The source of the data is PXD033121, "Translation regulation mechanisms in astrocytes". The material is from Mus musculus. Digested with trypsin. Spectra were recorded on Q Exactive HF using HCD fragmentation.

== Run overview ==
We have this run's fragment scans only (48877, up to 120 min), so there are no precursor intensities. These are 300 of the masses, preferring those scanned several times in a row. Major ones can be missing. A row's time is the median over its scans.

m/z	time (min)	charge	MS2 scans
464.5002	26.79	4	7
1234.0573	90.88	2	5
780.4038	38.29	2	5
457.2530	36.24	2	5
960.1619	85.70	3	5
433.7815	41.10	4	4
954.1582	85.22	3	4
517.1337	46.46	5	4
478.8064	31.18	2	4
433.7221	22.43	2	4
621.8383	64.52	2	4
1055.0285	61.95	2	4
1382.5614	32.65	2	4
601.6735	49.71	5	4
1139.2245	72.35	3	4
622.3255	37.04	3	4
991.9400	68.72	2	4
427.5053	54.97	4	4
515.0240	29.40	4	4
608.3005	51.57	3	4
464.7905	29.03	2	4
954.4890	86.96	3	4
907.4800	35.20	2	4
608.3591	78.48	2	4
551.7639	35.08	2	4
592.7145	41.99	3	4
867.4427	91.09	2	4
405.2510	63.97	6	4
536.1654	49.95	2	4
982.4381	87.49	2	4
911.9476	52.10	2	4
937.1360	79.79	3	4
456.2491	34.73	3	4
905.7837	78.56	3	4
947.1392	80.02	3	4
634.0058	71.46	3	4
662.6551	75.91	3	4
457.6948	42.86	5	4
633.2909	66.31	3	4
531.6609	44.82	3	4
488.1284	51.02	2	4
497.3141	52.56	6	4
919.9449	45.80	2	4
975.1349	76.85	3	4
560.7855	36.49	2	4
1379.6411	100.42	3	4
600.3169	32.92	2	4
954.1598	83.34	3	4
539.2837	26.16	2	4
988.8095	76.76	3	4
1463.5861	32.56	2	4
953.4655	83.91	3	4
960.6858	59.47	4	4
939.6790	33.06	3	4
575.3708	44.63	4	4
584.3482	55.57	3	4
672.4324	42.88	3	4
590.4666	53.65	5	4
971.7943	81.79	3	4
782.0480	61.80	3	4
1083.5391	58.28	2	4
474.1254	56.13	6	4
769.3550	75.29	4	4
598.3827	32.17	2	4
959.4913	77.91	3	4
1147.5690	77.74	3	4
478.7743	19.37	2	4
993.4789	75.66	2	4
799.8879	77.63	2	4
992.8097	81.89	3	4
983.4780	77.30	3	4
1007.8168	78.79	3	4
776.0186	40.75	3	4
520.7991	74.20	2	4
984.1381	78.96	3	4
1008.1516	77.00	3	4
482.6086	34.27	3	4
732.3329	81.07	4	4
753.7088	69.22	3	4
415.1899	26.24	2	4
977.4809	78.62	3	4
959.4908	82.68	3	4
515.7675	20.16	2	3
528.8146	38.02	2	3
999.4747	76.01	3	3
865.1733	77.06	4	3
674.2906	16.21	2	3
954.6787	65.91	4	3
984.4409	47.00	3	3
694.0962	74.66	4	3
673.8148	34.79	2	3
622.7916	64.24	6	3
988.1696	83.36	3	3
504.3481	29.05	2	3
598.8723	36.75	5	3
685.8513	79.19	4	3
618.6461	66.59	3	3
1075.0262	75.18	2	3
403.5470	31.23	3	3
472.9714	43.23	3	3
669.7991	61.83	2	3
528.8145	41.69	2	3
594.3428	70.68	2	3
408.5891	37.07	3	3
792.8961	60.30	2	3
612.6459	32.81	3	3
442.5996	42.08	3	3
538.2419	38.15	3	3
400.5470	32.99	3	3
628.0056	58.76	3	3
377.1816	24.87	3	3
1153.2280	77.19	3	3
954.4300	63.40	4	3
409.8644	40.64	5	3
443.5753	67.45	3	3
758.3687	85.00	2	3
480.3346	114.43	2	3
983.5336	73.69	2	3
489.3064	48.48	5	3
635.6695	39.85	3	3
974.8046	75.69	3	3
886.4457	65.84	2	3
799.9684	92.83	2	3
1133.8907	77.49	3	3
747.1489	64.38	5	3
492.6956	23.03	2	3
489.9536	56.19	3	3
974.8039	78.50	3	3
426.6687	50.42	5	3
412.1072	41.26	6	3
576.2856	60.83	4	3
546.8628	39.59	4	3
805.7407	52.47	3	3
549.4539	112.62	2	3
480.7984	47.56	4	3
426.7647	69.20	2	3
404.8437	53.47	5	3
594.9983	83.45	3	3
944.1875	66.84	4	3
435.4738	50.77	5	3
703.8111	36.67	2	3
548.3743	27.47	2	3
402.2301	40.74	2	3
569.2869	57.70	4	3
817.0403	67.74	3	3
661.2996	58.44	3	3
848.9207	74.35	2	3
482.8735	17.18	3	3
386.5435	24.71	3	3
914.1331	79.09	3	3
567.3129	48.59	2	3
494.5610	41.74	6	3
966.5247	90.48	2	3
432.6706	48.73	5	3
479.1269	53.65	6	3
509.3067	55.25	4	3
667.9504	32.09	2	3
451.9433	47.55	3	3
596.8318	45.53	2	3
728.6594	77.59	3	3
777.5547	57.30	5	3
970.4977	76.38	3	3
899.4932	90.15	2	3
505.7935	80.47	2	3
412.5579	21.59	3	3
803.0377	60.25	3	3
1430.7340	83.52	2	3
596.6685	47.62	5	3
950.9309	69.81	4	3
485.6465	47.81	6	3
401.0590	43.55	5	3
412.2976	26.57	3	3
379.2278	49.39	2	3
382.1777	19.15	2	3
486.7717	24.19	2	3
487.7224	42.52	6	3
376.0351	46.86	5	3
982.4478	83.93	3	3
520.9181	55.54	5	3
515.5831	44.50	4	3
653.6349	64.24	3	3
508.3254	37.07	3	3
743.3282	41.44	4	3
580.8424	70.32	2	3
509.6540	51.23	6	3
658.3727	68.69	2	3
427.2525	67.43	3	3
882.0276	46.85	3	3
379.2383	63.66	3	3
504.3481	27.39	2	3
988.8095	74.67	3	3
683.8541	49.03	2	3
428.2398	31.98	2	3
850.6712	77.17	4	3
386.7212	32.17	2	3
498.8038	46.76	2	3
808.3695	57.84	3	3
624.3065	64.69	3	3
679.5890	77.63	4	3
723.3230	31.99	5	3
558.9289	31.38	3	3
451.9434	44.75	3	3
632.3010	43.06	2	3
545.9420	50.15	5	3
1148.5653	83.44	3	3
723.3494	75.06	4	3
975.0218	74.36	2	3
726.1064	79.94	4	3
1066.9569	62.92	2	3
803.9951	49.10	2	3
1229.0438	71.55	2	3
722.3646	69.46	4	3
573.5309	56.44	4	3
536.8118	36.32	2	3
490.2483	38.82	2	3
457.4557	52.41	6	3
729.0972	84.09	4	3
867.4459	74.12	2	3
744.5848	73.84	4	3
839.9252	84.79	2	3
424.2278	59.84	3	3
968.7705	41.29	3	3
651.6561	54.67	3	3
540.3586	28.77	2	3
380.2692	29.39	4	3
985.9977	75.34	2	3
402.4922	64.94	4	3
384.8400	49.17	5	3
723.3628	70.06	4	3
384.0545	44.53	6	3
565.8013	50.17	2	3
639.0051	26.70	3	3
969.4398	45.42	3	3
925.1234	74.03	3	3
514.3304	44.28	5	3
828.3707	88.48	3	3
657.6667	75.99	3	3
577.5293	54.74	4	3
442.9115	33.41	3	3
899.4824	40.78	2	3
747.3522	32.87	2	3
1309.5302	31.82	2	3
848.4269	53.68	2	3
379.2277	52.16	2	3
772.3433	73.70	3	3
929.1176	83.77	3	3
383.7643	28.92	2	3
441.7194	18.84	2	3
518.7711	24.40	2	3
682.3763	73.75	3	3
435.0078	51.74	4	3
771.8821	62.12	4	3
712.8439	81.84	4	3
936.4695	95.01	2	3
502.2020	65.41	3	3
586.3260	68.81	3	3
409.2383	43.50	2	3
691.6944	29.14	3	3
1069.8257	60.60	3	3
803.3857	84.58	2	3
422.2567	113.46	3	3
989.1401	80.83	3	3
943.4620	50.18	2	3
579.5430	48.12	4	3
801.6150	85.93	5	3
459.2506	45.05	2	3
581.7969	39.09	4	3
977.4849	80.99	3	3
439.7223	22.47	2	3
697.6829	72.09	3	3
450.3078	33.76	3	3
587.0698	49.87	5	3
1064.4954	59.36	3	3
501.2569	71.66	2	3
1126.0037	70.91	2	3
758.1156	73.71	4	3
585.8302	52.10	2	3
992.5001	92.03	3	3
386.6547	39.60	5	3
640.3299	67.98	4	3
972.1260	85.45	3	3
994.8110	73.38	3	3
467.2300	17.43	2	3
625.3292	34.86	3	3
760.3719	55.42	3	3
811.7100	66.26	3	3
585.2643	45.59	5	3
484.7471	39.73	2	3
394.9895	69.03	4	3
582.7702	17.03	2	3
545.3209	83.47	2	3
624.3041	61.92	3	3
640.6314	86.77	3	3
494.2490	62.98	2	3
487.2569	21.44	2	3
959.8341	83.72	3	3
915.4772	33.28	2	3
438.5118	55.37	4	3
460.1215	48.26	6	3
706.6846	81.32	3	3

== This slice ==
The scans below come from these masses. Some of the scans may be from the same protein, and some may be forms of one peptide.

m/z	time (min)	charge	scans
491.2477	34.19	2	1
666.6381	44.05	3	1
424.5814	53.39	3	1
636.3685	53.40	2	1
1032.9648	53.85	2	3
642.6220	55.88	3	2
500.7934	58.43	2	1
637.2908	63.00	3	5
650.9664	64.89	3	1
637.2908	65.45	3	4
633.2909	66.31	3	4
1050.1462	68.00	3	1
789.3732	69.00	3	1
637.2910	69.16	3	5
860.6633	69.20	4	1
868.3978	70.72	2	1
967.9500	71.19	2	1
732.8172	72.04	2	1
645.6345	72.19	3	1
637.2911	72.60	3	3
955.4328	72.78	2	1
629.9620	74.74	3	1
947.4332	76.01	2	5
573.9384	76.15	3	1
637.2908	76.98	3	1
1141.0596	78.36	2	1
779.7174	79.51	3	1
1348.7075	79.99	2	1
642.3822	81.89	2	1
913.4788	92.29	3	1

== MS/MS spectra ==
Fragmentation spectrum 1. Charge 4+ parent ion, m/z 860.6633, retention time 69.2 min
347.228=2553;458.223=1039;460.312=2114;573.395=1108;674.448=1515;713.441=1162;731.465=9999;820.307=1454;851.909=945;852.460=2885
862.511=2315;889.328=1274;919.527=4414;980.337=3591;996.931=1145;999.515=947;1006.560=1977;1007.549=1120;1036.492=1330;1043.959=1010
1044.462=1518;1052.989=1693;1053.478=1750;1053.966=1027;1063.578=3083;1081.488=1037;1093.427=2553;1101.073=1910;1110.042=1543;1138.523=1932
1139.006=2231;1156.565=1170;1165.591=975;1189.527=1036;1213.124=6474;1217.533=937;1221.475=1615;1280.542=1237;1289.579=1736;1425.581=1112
Fragment matches: y3 +ISK (347.228), y4 +L (460.312), y5 +L (573.395), y6 +T (674.448), y7 +G (731.465), y8 +M (862.511), y9 +G (919.527), y10 +S (1006.560), y11 +G (1063.578), b4 (458.223), b7 +SC[+57.0215]D (820.307), b8 +C[+57.0215] (980.337), b9 +L (1093.427), b10 +Q (1221.475), b12 +GF (1425.581), b18++ (1052.989), b19++ +G (1081.488), b21++ +GG (1138.523), b23++ +TG (1217.533), b25++ +SG (1289.579), y7-H2O (713.441), y21-NH3++ (999.515), y23-H2O++ (1101.073), y24-NH3++ (1165.591), b18-H2O++ (1043.959), b18-NH3++ (1044.462), b25-H2O++ (1280.542)
Candidate: KEAESC[+57.0215]DC[+57.0215]LQGFQLTHSLGGGTGSGMGTLLISK, 99%

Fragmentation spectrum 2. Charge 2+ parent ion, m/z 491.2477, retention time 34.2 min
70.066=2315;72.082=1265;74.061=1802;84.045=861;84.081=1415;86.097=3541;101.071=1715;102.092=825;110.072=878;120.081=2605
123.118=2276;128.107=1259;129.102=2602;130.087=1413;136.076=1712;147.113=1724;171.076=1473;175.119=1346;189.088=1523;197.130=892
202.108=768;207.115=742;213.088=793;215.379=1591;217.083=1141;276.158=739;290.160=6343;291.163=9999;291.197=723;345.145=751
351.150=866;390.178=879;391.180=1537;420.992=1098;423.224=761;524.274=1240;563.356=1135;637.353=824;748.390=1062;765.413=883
Fragment matches: y1 +K (147.113), y2 +E (276.158), y3 +F (423.224), y4 +T (524.274), y5 +L (637.353), y6 +Q (765.413), b2 +TD (217.083), b3 +Q (345.145), y1-H2O (129.102), y1-NH3 (130.087), y6-NH3 (748.390), a1 (74.061), a2 (189.088), immonium E-H2O (84.045), immonium K-NH3 (84.081), immonium L/I (86.097), immonium Q (101.071), immonium F (120.081)
Candidate: TDQLTFEK, 99%

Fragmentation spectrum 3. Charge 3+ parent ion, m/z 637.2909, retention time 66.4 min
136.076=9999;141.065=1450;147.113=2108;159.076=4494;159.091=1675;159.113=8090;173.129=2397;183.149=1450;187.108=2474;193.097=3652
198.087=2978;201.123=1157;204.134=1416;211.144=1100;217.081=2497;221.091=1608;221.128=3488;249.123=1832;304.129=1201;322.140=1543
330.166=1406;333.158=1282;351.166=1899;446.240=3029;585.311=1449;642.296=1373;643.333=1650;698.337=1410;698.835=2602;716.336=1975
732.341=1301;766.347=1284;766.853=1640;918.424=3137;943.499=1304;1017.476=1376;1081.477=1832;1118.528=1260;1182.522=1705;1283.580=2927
Fragment matches: y1 +K (147.113), y4 +HW[+15.9949]V (585.311), y5 +M[+15.9949] (732.341), y6 +W (918.424), y7 +Y (1081.477), y8 +T (1182.522), y9 +T (1283.580), y9++ (642.296), y11++ +TF (766.347), b2 +AS (159.076), y8-CH4SO (1118.528), b2-H2O (141.065), b3-H2O (198.087), internal-GY-CO (193.097), internal-GY (221.091), internal-TF-CO (221.128), internal-TF (249.123), internal-GYT-H2O (304.129), internal-GYT (322.140), immonium Y (136.076), immonium W (159.091), y11++ isotope (766.853)
Candidate: ASGYTFTTYWM[+15.9949]HW[+15.9949]VK, 45% or ASGYTFTTYWM[+15.9949]H[+15.9949]WVK, 25% or anything else, 30%
Positional isomers that this scan does not fully resolve.

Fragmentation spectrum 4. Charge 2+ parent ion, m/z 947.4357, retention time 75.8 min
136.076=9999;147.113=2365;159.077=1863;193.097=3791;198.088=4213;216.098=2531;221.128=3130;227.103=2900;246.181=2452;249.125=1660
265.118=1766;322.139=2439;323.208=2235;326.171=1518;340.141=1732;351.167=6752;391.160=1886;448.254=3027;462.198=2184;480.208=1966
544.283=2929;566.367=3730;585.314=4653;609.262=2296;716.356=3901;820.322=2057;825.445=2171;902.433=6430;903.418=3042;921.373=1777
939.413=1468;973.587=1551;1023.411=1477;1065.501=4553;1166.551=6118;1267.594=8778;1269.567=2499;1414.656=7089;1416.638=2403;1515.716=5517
Fragment matches: y1 +K (147.113), y2 +V (246.181), y3 +W[+15.9949] (448.254), y4 +H (585.314), y5 +M (716.356), y6 +W (902.433), y7 +Y (1065.501), y8 +T (1166.551), y9 +T (1267.594), y10 +F (1414.656), y11 +T (1515.716), b2 +AS (159.077), b3 +G (216.098), b5 +YT (480.208), b3-H2O (198.088), b5-H2O (462.198), b6-H2O (609.262), internal-TF-CO (221.128), internal-TF (249.125), internal-YT (265.118), internal-GYT (322.139), internal-HW[+15.9949] (340.141), immonium Y (136.076)
Candidate: ASGYTFTTYWMHW[+15.9949]VK, 95%

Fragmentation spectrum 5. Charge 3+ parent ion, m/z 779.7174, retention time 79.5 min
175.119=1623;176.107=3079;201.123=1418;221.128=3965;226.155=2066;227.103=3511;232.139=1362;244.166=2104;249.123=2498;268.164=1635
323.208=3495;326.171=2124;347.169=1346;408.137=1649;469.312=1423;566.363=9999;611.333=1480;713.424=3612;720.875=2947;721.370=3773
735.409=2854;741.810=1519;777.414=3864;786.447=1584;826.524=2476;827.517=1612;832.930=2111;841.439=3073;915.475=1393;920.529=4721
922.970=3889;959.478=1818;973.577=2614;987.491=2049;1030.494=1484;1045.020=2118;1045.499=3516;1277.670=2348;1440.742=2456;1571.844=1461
Fragment matches: y1 +R (175.119), y7 (735.409), y9 +GK (920.529), y12 +EDI (1277.670), y13 +Y (1440.742), y13++ (720.875), y14++ +L (777.414), y15++ +Q (841.439), y16++ +Y (922.970), y17++ +E (987.491), y18++ +D (1045.020), b2 +FT (249.123), y15-NH3++ (832.930), a2 (221.128), internal-DEY (408.137)
Candidate: FTDEYQLYEDIGKGAFSVVR, 99%

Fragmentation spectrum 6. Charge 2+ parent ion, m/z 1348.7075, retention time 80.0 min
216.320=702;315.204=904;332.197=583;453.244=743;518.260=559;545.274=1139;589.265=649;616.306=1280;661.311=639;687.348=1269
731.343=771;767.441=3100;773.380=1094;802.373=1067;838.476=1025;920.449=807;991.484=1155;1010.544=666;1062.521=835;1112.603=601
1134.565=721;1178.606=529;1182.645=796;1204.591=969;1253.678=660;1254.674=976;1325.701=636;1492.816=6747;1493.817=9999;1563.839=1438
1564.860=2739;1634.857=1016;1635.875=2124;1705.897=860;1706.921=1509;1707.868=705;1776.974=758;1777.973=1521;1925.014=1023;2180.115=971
Fragment matches: y3 +PAK (315.204), y9 (767.441), y10 +A (838.476), y12 +TA (1010.544), y14 +AT (1182.645), y15 +A (1253.678), y18 +PAA (1492.816), y19 +A (1563.839), y20 +A (1634.857), y21 +A (1705.897), y22 +A (1776.974), b3 +AFL (332.197), b5 +AD (518.260), b8 +PSA (773.380), b9 +F (920.449), b10 +A (991.484), b11 +A (1062.521), b13 +AA (1204.591), internal-PAAAAA (453.244), internal-PSAFAA (545.274), y15 isotope (1254.674), y18 isotope (1493.817), y22 isotope (1777.973)
Candidate: AFLADPSAFAAAAPAAAATTAAPAAAAAPAK, 90%

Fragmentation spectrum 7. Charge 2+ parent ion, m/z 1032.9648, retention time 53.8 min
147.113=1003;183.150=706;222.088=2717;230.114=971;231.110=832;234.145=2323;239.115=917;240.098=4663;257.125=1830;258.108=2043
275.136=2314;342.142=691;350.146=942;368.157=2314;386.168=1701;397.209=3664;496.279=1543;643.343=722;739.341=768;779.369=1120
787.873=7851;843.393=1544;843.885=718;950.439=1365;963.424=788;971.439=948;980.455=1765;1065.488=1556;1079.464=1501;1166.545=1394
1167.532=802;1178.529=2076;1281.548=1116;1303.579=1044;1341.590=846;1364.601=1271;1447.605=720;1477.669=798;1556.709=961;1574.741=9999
Fragment matches: no assignments
Candidate: none found

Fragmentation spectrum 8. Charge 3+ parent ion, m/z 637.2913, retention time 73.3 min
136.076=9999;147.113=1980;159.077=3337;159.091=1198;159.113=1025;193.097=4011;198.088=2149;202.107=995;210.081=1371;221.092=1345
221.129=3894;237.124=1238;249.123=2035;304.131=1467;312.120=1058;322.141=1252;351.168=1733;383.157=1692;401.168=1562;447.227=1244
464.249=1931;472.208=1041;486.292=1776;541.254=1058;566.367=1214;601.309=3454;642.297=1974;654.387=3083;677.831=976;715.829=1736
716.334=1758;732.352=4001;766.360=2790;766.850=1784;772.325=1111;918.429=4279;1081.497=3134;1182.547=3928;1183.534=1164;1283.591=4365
Relative to scan 4, the neutral mass is about 16.00 Da heavier. The peaks in common include scan 4's b2 and y1. Shifted by that mass: that scan's y3 to 464.249, y4 to 601.309, y5 to 732.352, y6 to 918.429, y7 to 1081.497.
Fragment matches: y1 +K (147.113), y3 +W[+31.9898]V (464.249), y4 +H (601.309), y5 +M (732.352), y6 +W (918.429), y7 +Y (1081.497), y7++ (541.254), y8 +T (1182.547), y9 +T (1283.591), y9++ (642.297), y10++ +F (715.829), y11++ +T (766.360), b2 +AS (159.077), y3-NH3 (447.227), b3-H2O (198.088), internal-GY-CO (193.097), internal-GY (221.092), internal-TF-CO (221.129), internal-TF (249.123), internal-GYT-H2O (304.131), internal-GYT (322.141), immonium Y (136.076), immonium W (159.091), y10++ isotope (716.334)
Candidate: ASGYTFTTYWMHW[+31.9898]VK, 90%

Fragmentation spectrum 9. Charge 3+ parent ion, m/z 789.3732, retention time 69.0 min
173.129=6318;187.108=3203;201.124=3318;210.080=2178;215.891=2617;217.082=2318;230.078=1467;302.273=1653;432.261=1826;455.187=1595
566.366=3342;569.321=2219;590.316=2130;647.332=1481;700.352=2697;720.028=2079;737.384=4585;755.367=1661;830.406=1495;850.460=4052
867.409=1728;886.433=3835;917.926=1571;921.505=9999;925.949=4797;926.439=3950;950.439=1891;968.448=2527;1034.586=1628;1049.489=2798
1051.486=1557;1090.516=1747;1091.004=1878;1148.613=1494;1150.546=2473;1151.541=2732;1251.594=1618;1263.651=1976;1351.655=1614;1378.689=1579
Fragment matches: y3 +WVK (432.261), y4 +H (569.321), y5 +M (700.352), y6 +W (886.433), y7 +Y (1049.489), y8 +T (1150.546), y9 +T (1251.594), b2 +LS (201.124), b8 (867.409), b9 +T (968.448), b9-H2O (950.439), a2 (173.129), internal-WMH (455.187), y8 isotope (1151.541)
Candidate: LSC[+57.0215]KASGYTFTTYWMHWVK, 99%
Another precursor seems to contribute: SINDNIAIFTDVQK, 2+, precursor 789.41. Ions: y5 (590.316), y6 (737.384), y7 (850.460), y8 (921.505), y9 (1034.586), y11 (1263.651)

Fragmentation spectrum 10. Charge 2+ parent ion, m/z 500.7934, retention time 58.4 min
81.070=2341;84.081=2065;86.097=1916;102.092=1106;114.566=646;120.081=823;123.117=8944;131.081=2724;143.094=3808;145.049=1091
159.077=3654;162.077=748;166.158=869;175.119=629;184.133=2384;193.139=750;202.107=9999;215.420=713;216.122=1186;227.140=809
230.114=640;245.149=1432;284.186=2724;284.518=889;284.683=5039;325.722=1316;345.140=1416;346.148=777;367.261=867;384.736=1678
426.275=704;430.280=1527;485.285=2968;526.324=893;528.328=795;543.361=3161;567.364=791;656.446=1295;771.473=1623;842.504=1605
Fragment matches: y1 +R (175.119), y4 +ALA (430.280), y5 +I (543.361), y6 +I (656.446), y7 +D (771.473), y8 +A (842.504), b2 +SA (159.077), b3 +A (230.114), b4 +D (345.140), a2 (131.081), immonium L/I (86.097)
Candidate: SAADIIALAR, 99%

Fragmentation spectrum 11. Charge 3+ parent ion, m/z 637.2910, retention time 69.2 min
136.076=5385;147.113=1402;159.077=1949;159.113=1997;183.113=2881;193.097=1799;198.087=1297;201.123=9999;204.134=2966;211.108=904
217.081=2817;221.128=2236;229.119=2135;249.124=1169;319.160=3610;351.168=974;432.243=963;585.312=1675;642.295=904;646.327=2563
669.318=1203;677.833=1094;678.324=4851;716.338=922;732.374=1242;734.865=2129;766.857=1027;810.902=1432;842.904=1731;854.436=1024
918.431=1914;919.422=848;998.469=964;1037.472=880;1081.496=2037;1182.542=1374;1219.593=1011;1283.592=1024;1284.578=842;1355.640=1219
Fragment matches: y1 +K (147.113), y4 +HW[+15.9949]V (585.312), y6 +WM[+15.9949] (918.431), y7 +Y (1081.496), y8 +T (1182.542), y9 +T (1283.592), y9++ (642.295), b2 +AS (159.077), y6-CH4SO (854.436), y9-CH4SO (1219.593), b3-H2O (198.087), immonium Y (136.076)
Candidate: ASGYTFTTYWM[+15.9949]HW[+15.9949]VK, 40% or ASGYTFTTYWM[+15.9949]H[+15.9949]WVK, 25% or anything else, 35%
Positional isomers that this scan does not fully resolve.

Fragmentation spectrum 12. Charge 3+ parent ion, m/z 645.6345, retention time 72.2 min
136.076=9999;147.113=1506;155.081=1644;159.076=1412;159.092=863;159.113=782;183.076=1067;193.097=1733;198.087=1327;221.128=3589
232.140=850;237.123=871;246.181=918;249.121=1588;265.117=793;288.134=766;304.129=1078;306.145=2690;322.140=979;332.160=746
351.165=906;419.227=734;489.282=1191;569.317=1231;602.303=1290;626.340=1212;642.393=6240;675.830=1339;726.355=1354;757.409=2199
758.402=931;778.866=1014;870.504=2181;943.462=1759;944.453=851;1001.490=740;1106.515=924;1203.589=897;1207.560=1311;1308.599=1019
Fragment matches: y1 +K (147.113), y2 +V (246.181), y4 +HW (569.317), y6 +WM[+57.0215] (943.462), y7 +Y (1106.515), y8 +T (1207.560), y9 +T (1308.599), y11++ +TF (778.866), b2 +AS (159.076), b3-H2O (198.087), internal-GYT-H2O (304.129), internal-GYT (322.140), immonium Y (136.076), immonium W (159.092)
Candidate: ASGYTFTTYWM[+57.0215]HWVK, 40% or ASGYTFTTYWMH[+57.0215]WVK, 25% or anything else, 35%
Positional isomers that this scan does not fully resolve.

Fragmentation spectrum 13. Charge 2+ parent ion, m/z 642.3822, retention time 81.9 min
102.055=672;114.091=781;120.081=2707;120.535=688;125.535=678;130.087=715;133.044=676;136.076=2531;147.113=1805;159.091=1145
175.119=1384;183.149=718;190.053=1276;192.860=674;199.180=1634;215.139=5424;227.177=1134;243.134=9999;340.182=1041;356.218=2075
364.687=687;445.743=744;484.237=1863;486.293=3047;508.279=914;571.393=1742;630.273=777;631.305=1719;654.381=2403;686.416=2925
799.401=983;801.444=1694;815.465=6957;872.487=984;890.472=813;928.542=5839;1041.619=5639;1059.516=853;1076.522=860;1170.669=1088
Fragment matches: y1 +R (175.119), y5 (571.393), y6 +D (686.416), y7 +E (815.465), y8 +L (928.542), y9 +L (1041.619), y10 +E (1170.669), b2 +IE (243.134), b3 +L (356.218), a2 (215.139), internal-LL-CO (199.180), internal-LL (227.177), immonium E (102.055)
Candidate: IELLEDALVLR, 99%

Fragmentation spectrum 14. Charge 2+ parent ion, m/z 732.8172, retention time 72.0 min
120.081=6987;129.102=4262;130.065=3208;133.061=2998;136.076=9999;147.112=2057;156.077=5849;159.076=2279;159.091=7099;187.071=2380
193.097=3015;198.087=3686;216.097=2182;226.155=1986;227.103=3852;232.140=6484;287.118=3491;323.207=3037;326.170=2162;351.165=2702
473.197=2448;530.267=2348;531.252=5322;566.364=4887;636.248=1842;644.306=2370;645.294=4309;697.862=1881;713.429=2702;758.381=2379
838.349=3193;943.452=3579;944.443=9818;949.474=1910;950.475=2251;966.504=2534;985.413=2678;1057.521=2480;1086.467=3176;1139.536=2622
Compared with scan 4, this peptide measures about 429.24 Da lighter. Recurring here: that scan's b2 and b3. Shifted by that mass: scan 4's y4 to 156.077 (y1 here), y5 to 287.118 (y2 here), y6 to 473.197 (y3 here), y7 to 636.248 (y4 here), y9 to 838.349 (y6 here).
Fragment matches: y1 +H (156.077), y2 +M (287.118), y3 +W (473.197), y4 +Y (636.248), y6 +TT (838.349), y7 +F (985.413), y8 +T (1086.467), b2 +AS (159.076), b3 +G (216.097), b3-H2O (198.087), immonium F (120.081), immonium Y (136.076), immonium W (159.091)
Candidate: ASGYTFTTYWMH, 99%

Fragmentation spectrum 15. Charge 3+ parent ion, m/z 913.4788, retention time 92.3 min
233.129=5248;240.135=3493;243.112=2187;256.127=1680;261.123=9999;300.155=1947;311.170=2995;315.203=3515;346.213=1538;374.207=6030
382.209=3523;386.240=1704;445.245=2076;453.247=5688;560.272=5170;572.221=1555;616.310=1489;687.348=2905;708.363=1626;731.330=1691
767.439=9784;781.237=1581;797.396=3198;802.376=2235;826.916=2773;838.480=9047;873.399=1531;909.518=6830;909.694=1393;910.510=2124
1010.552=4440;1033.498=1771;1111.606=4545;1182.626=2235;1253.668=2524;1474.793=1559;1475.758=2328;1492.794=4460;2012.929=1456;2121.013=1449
Relative to scan 6, the neutral mass is about 42.01 Da heavier. The peaks in common include scan 6's y3, y9, y10, y12, y14, y15 and y18. Shifted by that mass: scan 6's b3 to 374.207, b5 to 560.272, b10 to 1033.498.
Fragment matches: y3 +PAK (315.203), y4 +A (386.240), y9 (767.439), y10 +A (838.480), y11 +A (909.518), y12 +T (1010.552), y13 +T (1111.606), y14 +A (1182.626), y15 +A (1253.668), y18 +PAA (1492.794), b2 +[+42.0106]-AF (261.123), b3 +L (374.207), b4 +A (445.245), b5 +D (560.272), b10 (1033.498), y18-H2O (1474.793), y18-NH3 (1475.758), b2-H2O (243.112), b8-H2O (797.396), a2 (233.129), a3 (346.213), internal-AAP (240.135), internal-PSA (256.127), internal-LAD (300.155), internal-AAAP (311.170), internal-PAAAA (382.209), internal-PAAAAA (453.247)
Candidate: [+42.0106]-AFLADPSAFAAAAPAAAATTAAPAAAAAPAK, 90%

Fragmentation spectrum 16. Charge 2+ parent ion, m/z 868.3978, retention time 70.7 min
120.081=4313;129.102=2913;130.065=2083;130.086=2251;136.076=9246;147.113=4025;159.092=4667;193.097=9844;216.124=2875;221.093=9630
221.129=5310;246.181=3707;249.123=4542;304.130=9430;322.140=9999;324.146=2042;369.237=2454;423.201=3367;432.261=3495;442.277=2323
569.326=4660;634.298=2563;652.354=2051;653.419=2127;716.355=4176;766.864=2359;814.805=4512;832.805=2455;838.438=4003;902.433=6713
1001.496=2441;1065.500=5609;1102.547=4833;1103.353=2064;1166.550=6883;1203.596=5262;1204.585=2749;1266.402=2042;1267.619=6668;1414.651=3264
Relative to scan 4, the neutral mass is about 158.08 Da lighter. Shared peaks include that scan's y1, y2, y5, y6, y7, y8 and y10. Moved by the same mass: scan 4's b5 to 322.140 (b3 here).
Fragment matches: y1 +K (147.113), y2 +V (246.181), y3 +W (432.261), y4 +H (569.326), y5 +M[+15.9949] (716.355), y6 +W (902.433), y7 +Y (1065.500), y8 +T (1166.550), y9++ +T (634.298), y10 +F (1414.651), b2 +GY (221.093), b3 +T (322.140), y1-H2O (129.102), y1-NH3 (130.086), y5-CH4SO (652.354), y6-CH4SO (838.438), y7-CH4SO (1001.496), y8-CH4SO (1102.547), y9-CH4SO (1203.596), b3-H2O (304.130), a2 (193.097), internal-TF-CO (221.129), internal-TF (249.123), internal-HW (324.146), immonium F (120.081), immonium Y (136.076), immonium W (159.092)
Candidate: GYTFTTYWM[+15.9949]HWVK, 98%

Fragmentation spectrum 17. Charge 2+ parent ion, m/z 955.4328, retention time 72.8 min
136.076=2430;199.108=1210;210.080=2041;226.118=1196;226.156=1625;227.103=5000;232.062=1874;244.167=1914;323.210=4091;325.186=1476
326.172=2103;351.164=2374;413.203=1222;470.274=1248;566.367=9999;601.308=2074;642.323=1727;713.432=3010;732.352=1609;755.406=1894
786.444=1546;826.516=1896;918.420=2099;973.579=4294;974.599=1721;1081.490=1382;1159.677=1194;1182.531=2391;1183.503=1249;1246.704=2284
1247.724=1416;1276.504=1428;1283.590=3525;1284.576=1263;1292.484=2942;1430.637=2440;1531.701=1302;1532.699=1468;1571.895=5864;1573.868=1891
Fragment matches: y4 (601.308), y5 +M (732.352), y6 +W (918.420), y7 +Y (1081.490), y8 +T (1182.531), y9 +T (1283.590), y10 +F (1430.637), y11 +T (1531.701), immonium Y (136.076), y11 isotope (1532.699)
Candidate: ASGYTFTTYWMHW[+31.9898]VK, 50% or anything else, 50%

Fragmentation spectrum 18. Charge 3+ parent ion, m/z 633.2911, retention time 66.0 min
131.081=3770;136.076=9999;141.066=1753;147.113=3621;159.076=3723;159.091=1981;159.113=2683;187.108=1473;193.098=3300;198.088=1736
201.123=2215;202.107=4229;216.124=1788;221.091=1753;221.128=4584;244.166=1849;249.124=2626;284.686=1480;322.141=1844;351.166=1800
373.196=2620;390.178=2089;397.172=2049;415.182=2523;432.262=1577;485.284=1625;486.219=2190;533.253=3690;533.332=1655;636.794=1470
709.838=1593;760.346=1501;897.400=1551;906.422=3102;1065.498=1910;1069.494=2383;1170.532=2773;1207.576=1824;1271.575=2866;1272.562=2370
Against scan 4, the neutral mass is about 3.99 Da heavier. Recurring here: scan 4's b2 and y1. Moved by the same mass: scan 4's y6 to 906.422, y7 to 1069.494, y8 to 1170.532, y9 to 1271.575.
Fragment matches: y1 +K (147.113), y3 +WV (432.262), y6 +W[+3.9949]M[+15.9949]H (906.422), y7 +Y (1069.494), y8 +T (1170.532), y9 +T (1271.575), y10++ +F (709.838), y11++ +T (760.346), b2 +AS (159.076), b2-H2O (141.066), b3-H2O (198.088), a2 (131.081), internal-GY-CO (193.098), internal-GY (221.091), internal-TF-CO (221.128), internal-TF (249.124), internal-GYT (322.141), immonium Y (136.076), immonium W (159.091)
Candidate: ASGYTFTTYW[+3.9949]M[+15.9949]HWVK, 75% or ASGYTFTTYWM[+15.9949]HW[+3.9949]VK, 5% or anything else, 20%
Positional isomers that this scan does not fully resolve.

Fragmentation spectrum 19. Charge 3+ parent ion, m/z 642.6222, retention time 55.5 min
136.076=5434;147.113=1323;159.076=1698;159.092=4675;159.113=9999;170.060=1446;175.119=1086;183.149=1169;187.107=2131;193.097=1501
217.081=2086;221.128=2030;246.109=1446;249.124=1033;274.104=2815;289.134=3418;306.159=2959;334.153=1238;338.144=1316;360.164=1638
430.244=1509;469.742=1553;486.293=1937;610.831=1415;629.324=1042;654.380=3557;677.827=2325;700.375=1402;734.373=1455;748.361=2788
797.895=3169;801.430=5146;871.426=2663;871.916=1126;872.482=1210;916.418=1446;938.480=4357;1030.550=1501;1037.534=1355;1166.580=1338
Fragment matches: no assignments
Candidate: not identified

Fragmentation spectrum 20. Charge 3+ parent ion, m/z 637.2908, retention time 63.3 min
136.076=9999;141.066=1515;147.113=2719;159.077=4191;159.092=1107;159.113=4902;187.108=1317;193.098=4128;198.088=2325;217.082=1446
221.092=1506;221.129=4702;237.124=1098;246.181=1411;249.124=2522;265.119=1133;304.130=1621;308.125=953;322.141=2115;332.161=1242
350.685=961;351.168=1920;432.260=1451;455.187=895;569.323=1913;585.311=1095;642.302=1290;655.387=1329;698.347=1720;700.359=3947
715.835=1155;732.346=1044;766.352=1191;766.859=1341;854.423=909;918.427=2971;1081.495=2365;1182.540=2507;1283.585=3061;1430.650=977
Same precursor as scan 8, but 10 min earlier. A modification may sit on another residue here, which would move the fragments between the two sites. Shared peaks include that scan's y1, y6, y7, y8, y9, y9++, y10++ and y11++.
Fragment matches: y1 +K (147.113), y2 +V (246.181), y3 +W (432.260), y4 +H (569.323), y5 +M (700.359), y5++ (350.685), y6 +W[+31.9898] (918.427), y7 +Y (1081.495), y8 +T (1182.540), y9 +T (1283.585), y9++ (642.302), y10 +F (1430.650), y10++ (715.835), y11++ +T (766.352), b2 +AS (159.077), b2-H2O (141.066), b3-H2O (198.088), internal-GY-CO (193.098), internal-GY (221.092), internal-TF-CO (221.129), internal-YT-CO (237.124), internal-TF (249.124), internal-YT (265.119), internal-GYT-H2O (304.130), internal-SGY (308.125), internal-GYT (322.141), internal-MHW (455.187), immonium Y (136.076), immonium W (159.092), y11++ isotope (766.859)
Candidate: ASGYTFTTYW[+31.9898]MHWVK, 85% or anything else, 15%

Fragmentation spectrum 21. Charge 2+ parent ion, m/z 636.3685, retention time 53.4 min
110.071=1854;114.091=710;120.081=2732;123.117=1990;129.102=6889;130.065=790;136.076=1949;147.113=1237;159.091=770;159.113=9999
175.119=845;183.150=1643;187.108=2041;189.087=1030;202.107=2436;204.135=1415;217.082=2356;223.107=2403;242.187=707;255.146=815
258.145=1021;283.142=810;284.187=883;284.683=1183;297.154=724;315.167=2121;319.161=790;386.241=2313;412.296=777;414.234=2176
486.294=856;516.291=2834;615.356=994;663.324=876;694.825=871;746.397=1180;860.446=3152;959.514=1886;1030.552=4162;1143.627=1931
Fragment matches: y1 +R (175.119), y4 +PFP (516.291), y5 +V (615.356), y6 +M (746.397), y7 +N (860.446), y8 +V (959.514), y9 +A (1030.552), y10 +L (1143.627), b2 +KL (242.187), b4 +AV (412.296), y2-NH3 (255.146), immonium F (120.081)
Candidate: KLAVNMVPFPR, 99%

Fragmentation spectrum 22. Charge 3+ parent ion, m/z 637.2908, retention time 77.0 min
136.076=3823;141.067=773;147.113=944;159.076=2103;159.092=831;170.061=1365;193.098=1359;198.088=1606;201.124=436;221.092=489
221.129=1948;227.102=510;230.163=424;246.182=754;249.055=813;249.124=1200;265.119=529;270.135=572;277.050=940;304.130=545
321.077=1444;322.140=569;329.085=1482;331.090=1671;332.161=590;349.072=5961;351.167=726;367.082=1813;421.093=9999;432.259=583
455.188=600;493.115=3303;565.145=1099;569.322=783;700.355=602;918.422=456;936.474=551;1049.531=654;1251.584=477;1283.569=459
Same precursor as scan 20, but 14 min later. The peaks in common include scan 20's b2, y1, y2, y3, y4, y5, y6 and y9.
Fragment matches: y1 +K (147.113), y2 +V (246.182), y3 +W (432.259), y4 +H (569.322), y5 +M (700.355), y6 +W[+31.9898] (918.422), y9 +TTY (1283.569), b2 +AS (159.076), b2-H2O (141.067), b3-H2O (198.088), internal-GYT-H2O (304.130), internal-GYT (322.140), internal-MHW (455.188), immonium Y (136.076), immonium W (159.092)
Candidate: ASGYTFTTYW[+31.9898]MHWVK, 85% or anything else, 15%

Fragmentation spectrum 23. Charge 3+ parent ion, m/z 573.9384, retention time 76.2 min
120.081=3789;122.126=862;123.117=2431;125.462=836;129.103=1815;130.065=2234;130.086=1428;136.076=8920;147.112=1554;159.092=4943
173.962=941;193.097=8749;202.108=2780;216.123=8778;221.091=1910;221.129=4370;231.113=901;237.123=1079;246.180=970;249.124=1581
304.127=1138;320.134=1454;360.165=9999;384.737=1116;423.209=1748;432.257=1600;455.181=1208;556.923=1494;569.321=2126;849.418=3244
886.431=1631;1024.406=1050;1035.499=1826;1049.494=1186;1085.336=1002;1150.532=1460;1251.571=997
Against scan 16, the neutral mass is about 15.99 Da lighter. The peaks in common include that scan's b2, y1, y2, y3 and y4. Moved by the same mass: scan 16's y6 to 886.431, y7 to 1049.494.
Fragment matches: y1 +K (147.112), y2 +V (246.180), y3 +W (432.257), y4 +H (569.321), y6 +WM (886.431), y7 +Y (1049.494), y8 +T (1150.532), y9 +T (1251.571), b2 +GY (221.091), y1-H2O (129.103), y1-NH3 (130.086), b3-H2O (304.127), a2 (193.097), internal-TF-CO (221.129), internal-TF-H2O (231.113), internal-TF (249.124), internal-HWV (423.209), internal-WMH (455.181), immonium F (120.081), immonium Y (136.076), immonium W (159.092)
Candidate: GYTFTTYWMHWVK, 99%

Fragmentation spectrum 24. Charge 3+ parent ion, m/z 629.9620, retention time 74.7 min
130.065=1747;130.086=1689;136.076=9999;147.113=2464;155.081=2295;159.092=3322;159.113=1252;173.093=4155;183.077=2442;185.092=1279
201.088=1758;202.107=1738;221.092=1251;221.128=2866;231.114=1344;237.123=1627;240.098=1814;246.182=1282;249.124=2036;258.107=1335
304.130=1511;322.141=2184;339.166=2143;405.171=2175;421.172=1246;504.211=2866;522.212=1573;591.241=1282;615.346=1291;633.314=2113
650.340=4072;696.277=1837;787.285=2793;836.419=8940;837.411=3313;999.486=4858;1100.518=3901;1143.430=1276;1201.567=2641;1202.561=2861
Fragment matches: y1 +K (147.113), y2 +V (246.182), b2 +[+42.0106]-AS (201.088), b3 +G (258.107), b4 +Y (421.172), b5 +T (522.212), y1-NH3 (130.086), b2-H2O (183.077), b3-H2O (240.098), b5-H2O (504.211), a2 (173.093), internal-GYT-H2O (304.130), internal-GYT (322.141), immonium Y (136.076), immonium W (159.092)
Candidate: [+42.0106]-ASGYTLTSYWM[+15.9949]HWVK, 35% or anything else, 65%

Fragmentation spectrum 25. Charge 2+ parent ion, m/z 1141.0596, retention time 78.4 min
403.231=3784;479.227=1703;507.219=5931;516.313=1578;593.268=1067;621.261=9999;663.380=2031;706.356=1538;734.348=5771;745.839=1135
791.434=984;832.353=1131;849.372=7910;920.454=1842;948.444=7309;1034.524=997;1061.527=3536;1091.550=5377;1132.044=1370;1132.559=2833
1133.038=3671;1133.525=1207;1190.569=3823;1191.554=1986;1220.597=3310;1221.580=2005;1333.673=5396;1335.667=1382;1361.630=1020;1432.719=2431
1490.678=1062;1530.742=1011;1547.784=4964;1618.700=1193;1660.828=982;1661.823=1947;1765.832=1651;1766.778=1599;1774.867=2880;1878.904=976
Fragment matches: y9 (1061.527), b10 (1220.597), b15 (1774.867), precursor-H2O++ (1132.044), precursor-NH3++ (1132.559)
Candidate: QDRASRTYELQNQLAAC[+57.0215]TR, 35% or anything else, 65%

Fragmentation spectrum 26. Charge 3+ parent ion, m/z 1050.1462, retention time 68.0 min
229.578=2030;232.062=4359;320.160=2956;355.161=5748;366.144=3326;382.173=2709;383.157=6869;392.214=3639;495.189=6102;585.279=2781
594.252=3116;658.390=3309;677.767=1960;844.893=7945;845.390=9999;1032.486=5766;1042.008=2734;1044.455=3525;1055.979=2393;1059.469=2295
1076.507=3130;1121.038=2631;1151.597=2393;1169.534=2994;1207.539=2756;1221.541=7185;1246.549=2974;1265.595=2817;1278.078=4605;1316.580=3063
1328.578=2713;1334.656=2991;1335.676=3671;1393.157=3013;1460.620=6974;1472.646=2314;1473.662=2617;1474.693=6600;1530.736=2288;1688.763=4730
Fragment matches: y5 (658.390), y9 (1032.486), y10 +H (1169.534), y10++ (585.279), y15 (1688.763), y15++ (844.893), y19++ (1055.979), y22++ +SDE (1221.541), y23++ +I (1278.078), b2 +FW[+31.9898] (366.144), b3 +E (495.189), b4 +V (594.252), b12 (1460.620), y13-H2O (1472.646), y13-NH3 (1473.662), precursor-NH3+++ (1044.455), y15++ isotope (845.390)
Candidate: FW[+31.9898]EVISDEHGIDPTGTYHGDSDLQLER, 40% or anything else, 60%

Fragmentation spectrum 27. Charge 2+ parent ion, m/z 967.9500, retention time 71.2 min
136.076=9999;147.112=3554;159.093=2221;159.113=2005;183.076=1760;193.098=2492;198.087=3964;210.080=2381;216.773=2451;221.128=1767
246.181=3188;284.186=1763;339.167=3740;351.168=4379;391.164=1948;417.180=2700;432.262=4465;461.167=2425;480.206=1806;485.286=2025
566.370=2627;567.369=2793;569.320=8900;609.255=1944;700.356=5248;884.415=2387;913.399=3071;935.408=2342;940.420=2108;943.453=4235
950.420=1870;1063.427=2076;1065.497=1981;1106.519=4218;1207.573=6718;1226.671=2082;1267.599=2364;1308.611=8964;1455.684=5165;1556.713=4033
Fragment matches: y1 +K (147.112), y2 +V (246.181), y3 +W (432.262), y4 +H (569.320), y6 +WM[+57.0215] (943.453), y7 +Y (1106.519), y8 +T (1207.573), y9 +T (1308.611), y10 +F (1455.684), y11 +T (1556.713), b5 (480.206), b3-H2O (198.087), b6-H2O (609.255), immonium Y (136.076), immonium W (159.093)
Candidate: ASGYTFTTYWM[+57.0215]HWVK, 25% or anything else, 75%

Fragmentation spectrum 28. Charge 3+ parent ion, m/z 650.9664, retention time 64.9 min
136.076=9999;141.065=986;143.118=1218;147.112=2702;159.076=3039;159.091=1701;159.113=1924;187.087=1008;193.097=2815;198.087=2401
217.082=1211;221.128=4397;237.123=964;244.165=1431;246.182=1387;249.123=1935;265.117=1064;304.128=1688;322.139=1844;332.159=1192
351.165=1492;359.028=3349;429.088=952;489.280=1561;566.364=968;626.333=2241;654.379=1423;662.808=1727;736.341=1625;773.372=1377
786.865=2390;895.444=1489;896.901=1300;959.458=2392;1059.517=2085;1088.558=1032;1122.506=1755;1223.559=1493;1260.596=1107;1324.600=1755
Relative to scan 4, the neutral mass is about 57.02 Da heavier. Shared peaks include scan 4's b2, y1 and y2. Moved by the same mass: that scan's y5 to 773.372, y6 to 959.458, y7 to 1122.506, y8 to 1223.559, y9 to 1324.600.
Fragment matches: y1 +K (147.112), y2 +V (246.182), y4 +H[+57.0215]W (626.333), y5 +M[+15.9949] (773.372), y6 +W (959.458), y7 +Y (1122.506), y8 +T (1223.559), y9 +T (1324.600), y9++ (662.808), y10++ +F (736.341), y11++ +T (786.865), y13++ +GY (896.901), b2 +AS (159.076), b2-H2O (141.065), b3-H2O (198.087), internal-TF-CO (221.128), internal-YT-CO (237.123), internal-TF (249.123), internal-YT (265.117), internal-GYT-H2O (304.128), internal-GYT (322.139), immonium Y (136.076), immonium W (159.091)
Candidate: ASGYTFTTYWM[+15.9949]H[+57.0215]WVK, 50% or anything else, 50%

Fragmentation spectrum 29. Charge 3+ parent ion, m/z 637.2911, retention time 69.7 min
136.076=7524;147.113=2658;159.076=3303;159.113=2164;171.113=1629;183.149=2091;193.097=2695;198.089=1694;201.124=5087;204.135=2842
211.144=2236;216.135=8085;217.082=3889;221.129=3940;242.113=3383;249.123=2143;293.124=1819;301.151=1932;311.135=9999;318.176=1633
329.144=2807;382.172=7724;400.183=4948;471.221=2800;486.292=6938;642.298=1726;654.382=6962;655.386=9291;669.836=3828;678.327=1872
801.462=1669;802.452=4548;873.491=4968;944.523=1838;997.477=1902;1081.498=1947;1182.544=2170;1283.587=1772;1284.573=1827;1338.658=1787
Fragment matches: y1 +K (147.113), y7 (1081.498), y8 +T (1182.544), y9 +T (1283.587), y9++ (642.298), b2 +AS (159.076), b3-H2O (198.089), immonium Y (136.076)
Candidate: ASGYTFTTYWM[+15.9949]HW[+15.9949]VK, 15% or ASGYTFTTYW[+15.9949]M[+15.9949]HWVK, 15% or ASGYTFTTYWM[+15.9949]H[+15.9949]WVK, 10% or anything else, 60%
Positional isomers that this scan does not fully resolve.

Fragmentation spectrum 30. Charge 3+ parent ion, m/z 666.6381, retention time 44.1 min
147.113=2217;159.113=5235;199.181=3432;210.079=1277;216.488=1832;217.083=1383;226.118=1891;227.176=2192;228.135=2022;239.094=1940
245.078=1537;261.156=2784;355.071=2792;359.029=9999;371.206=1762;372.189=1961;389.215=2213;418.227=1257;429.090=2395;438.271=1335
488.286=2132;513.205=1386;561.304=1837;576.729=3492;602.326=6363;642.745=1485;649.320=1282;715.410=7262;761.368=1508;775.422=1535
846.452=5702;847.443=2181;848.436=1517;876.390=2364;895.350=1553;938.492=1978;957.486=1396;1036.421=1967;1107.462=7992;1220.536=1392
Fragment matches: y1 +K (147.113), y2 +N (261.156), y3 +Q (389.215), y4 +V (488.286), y5 +N (602.326), y6 +L (715.410), y7 +M (846.452), b7 (895.350), b9++ +EQ (576.729), y3-H2O (371.206), y3-NH3 (372.189), y8-NH3 (957.486)
Candidate: MSM[+15.9949]K[+58.0055]EVDEQMLNVQNK, 40% or M[+15.9949]SMK[+58.0055]EVDEQMLNVQNK, 30% or anything else, 30%
Positional isomers that this scan does not fully resolve.

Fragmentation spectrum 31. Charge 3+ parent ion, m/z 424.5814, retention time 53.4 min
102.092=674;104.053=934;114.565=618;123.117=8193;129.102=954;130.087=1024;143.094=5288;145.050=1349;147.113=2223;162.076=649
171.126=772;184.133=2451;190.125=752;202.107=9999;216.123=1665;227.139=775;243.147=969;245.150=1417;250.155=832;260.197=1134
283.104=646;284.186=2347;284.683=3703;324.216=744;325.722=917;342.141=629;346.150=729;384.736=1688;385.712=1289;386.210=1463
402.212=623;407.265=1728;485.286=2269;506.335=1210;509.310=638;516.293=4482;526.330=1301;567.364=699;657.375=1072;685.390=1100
Fragment matches: y4 (516.293), b5 (526.330), b6 +M (657.375), y3-NH3 (402.212), b5-NH3 (509.310), immonium M (104.053)
Candidate: KLAVNMVPFPR, 90%

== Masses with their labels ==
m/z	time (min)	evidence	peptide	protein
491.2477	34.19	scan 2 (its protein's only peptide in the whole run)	TDQLTFEK	Dusp12 (rests on one peptide)
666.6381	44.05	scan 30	MSM[+15.9949]K[+58.0055]EVDEQMLNVQNK (only a guess)	Tubb2a (or a close relative), if the peptide is right
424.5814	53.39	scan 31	KLAVNMVPFPR	Tubb2a (or a close relative)
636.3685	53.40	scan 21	KLAVNMVPFPR	Tubb2a (or a close relative)
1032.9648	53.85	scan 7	unknown	-
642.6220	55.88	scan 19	unknown	-
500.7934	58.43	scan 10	SAADIIALAR	Crmp1
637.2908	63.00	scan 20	ASGYTFTTYW[+31.9898]MHWVK	scFv 6H8
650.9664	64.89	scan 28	ASGYTFTTYWM[+15.9949]H[+57.0215]WVK (uncertain)	scFv 6H8, if the peptide is right
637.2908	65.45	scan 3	ASGYTFTTYWM[+15.9949]HW[+15.9949]VK (only a guess)	scFv 6H8, if the peptide is right
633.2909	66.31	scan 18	ASGYTFTTYW[+3.9949]M[+15.9949]HWVK (site uncertain)	scFv 6H8
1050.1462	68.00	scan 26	FW[+31.9898]EVISDEHGIDPTGTYHGDSDLQLER (only a guess)	Tubb4b (or a close relative), if the peptide is right
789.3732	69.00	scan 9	LSC[+57.0215]KASGYTFTTYWMHWVK	scFv 6H8
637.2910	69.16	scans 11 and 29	ASGYTFTTYWM[+15.9949]HW[+15.9949]VK (only a guess)	scFv 6H8, if the peptide is right
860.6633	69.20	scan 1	KEAESC[+57.0215]DC[+57.0215]LQGFQLTHSLGGGTGSGMGTLLISK	Tubb4b (or a close relative)
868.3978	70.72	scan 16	GYTFTTYWM[+15.9949]HWVK	scFv 6H8
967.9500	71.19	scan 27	ASGYTFTTYWM[+57.0215]HWVK (only a guess)	scFv 6H8, if the peptide is right
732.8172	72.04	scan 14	ASGYTFTTYWMH	scFv 6H8
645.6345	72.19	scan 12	ASGYTFTTYWM[+57.0215]HWVK (only a guess)	scFv 6H8, if the peptide is right
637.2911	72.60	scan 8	ASGYTFTTYWMHW[+31.9898]VK	scFv 6H8
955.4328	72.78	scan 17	ASGYTFTTYWMHW[+31.9898]VK (only a guess)	scFv 6H8, if the peptide is right
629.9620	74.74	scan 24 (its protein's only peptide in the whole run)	[+42.0106]-ASGYTLTSYWM[+15.9949]HWVK (only a guess)	HC protein (A0A0C6E3V3), if the peptide is right (rests on one peptide)
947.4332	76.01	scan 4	ASGYTFTTYWMHW[+15.9949]VK	scFv 6H8
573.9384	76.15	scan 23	GYTFTTYWMHWVK	scFv 6H8
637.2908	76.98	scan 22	ASGYTFTTYW[+31.9898]MHWVK	scFv 6H8
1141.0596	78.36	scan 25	QDRASRTYELQNQLAAC[+57.0215]TR (only a guess)	-
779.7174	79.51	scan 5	FTDEYQLYEDIGKGAFSVVR	Camk2b
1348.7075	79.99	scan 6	AFLADPSAFAAAAPAAAATTAAPAAAAAPAK	Rplp0
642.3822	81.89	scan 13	IELLEDALVLR	Snap47
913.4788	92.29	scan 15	[+42.0106]-AFLADPSAFAAAAPAAAATTAAPAAAAAPAK	Rplp0

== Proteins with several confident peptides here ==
- Scans 4, 8, 9, 14, 16, 18, 20, 22 and 23: 4 peptides of ScFv 6H8 protein (scFv 6H8, Q7TQM2). These scans cover residues 20-38 of its 243 residues. Scans 3, 11, 12, 17, 27, 28 and 29 may belong here too.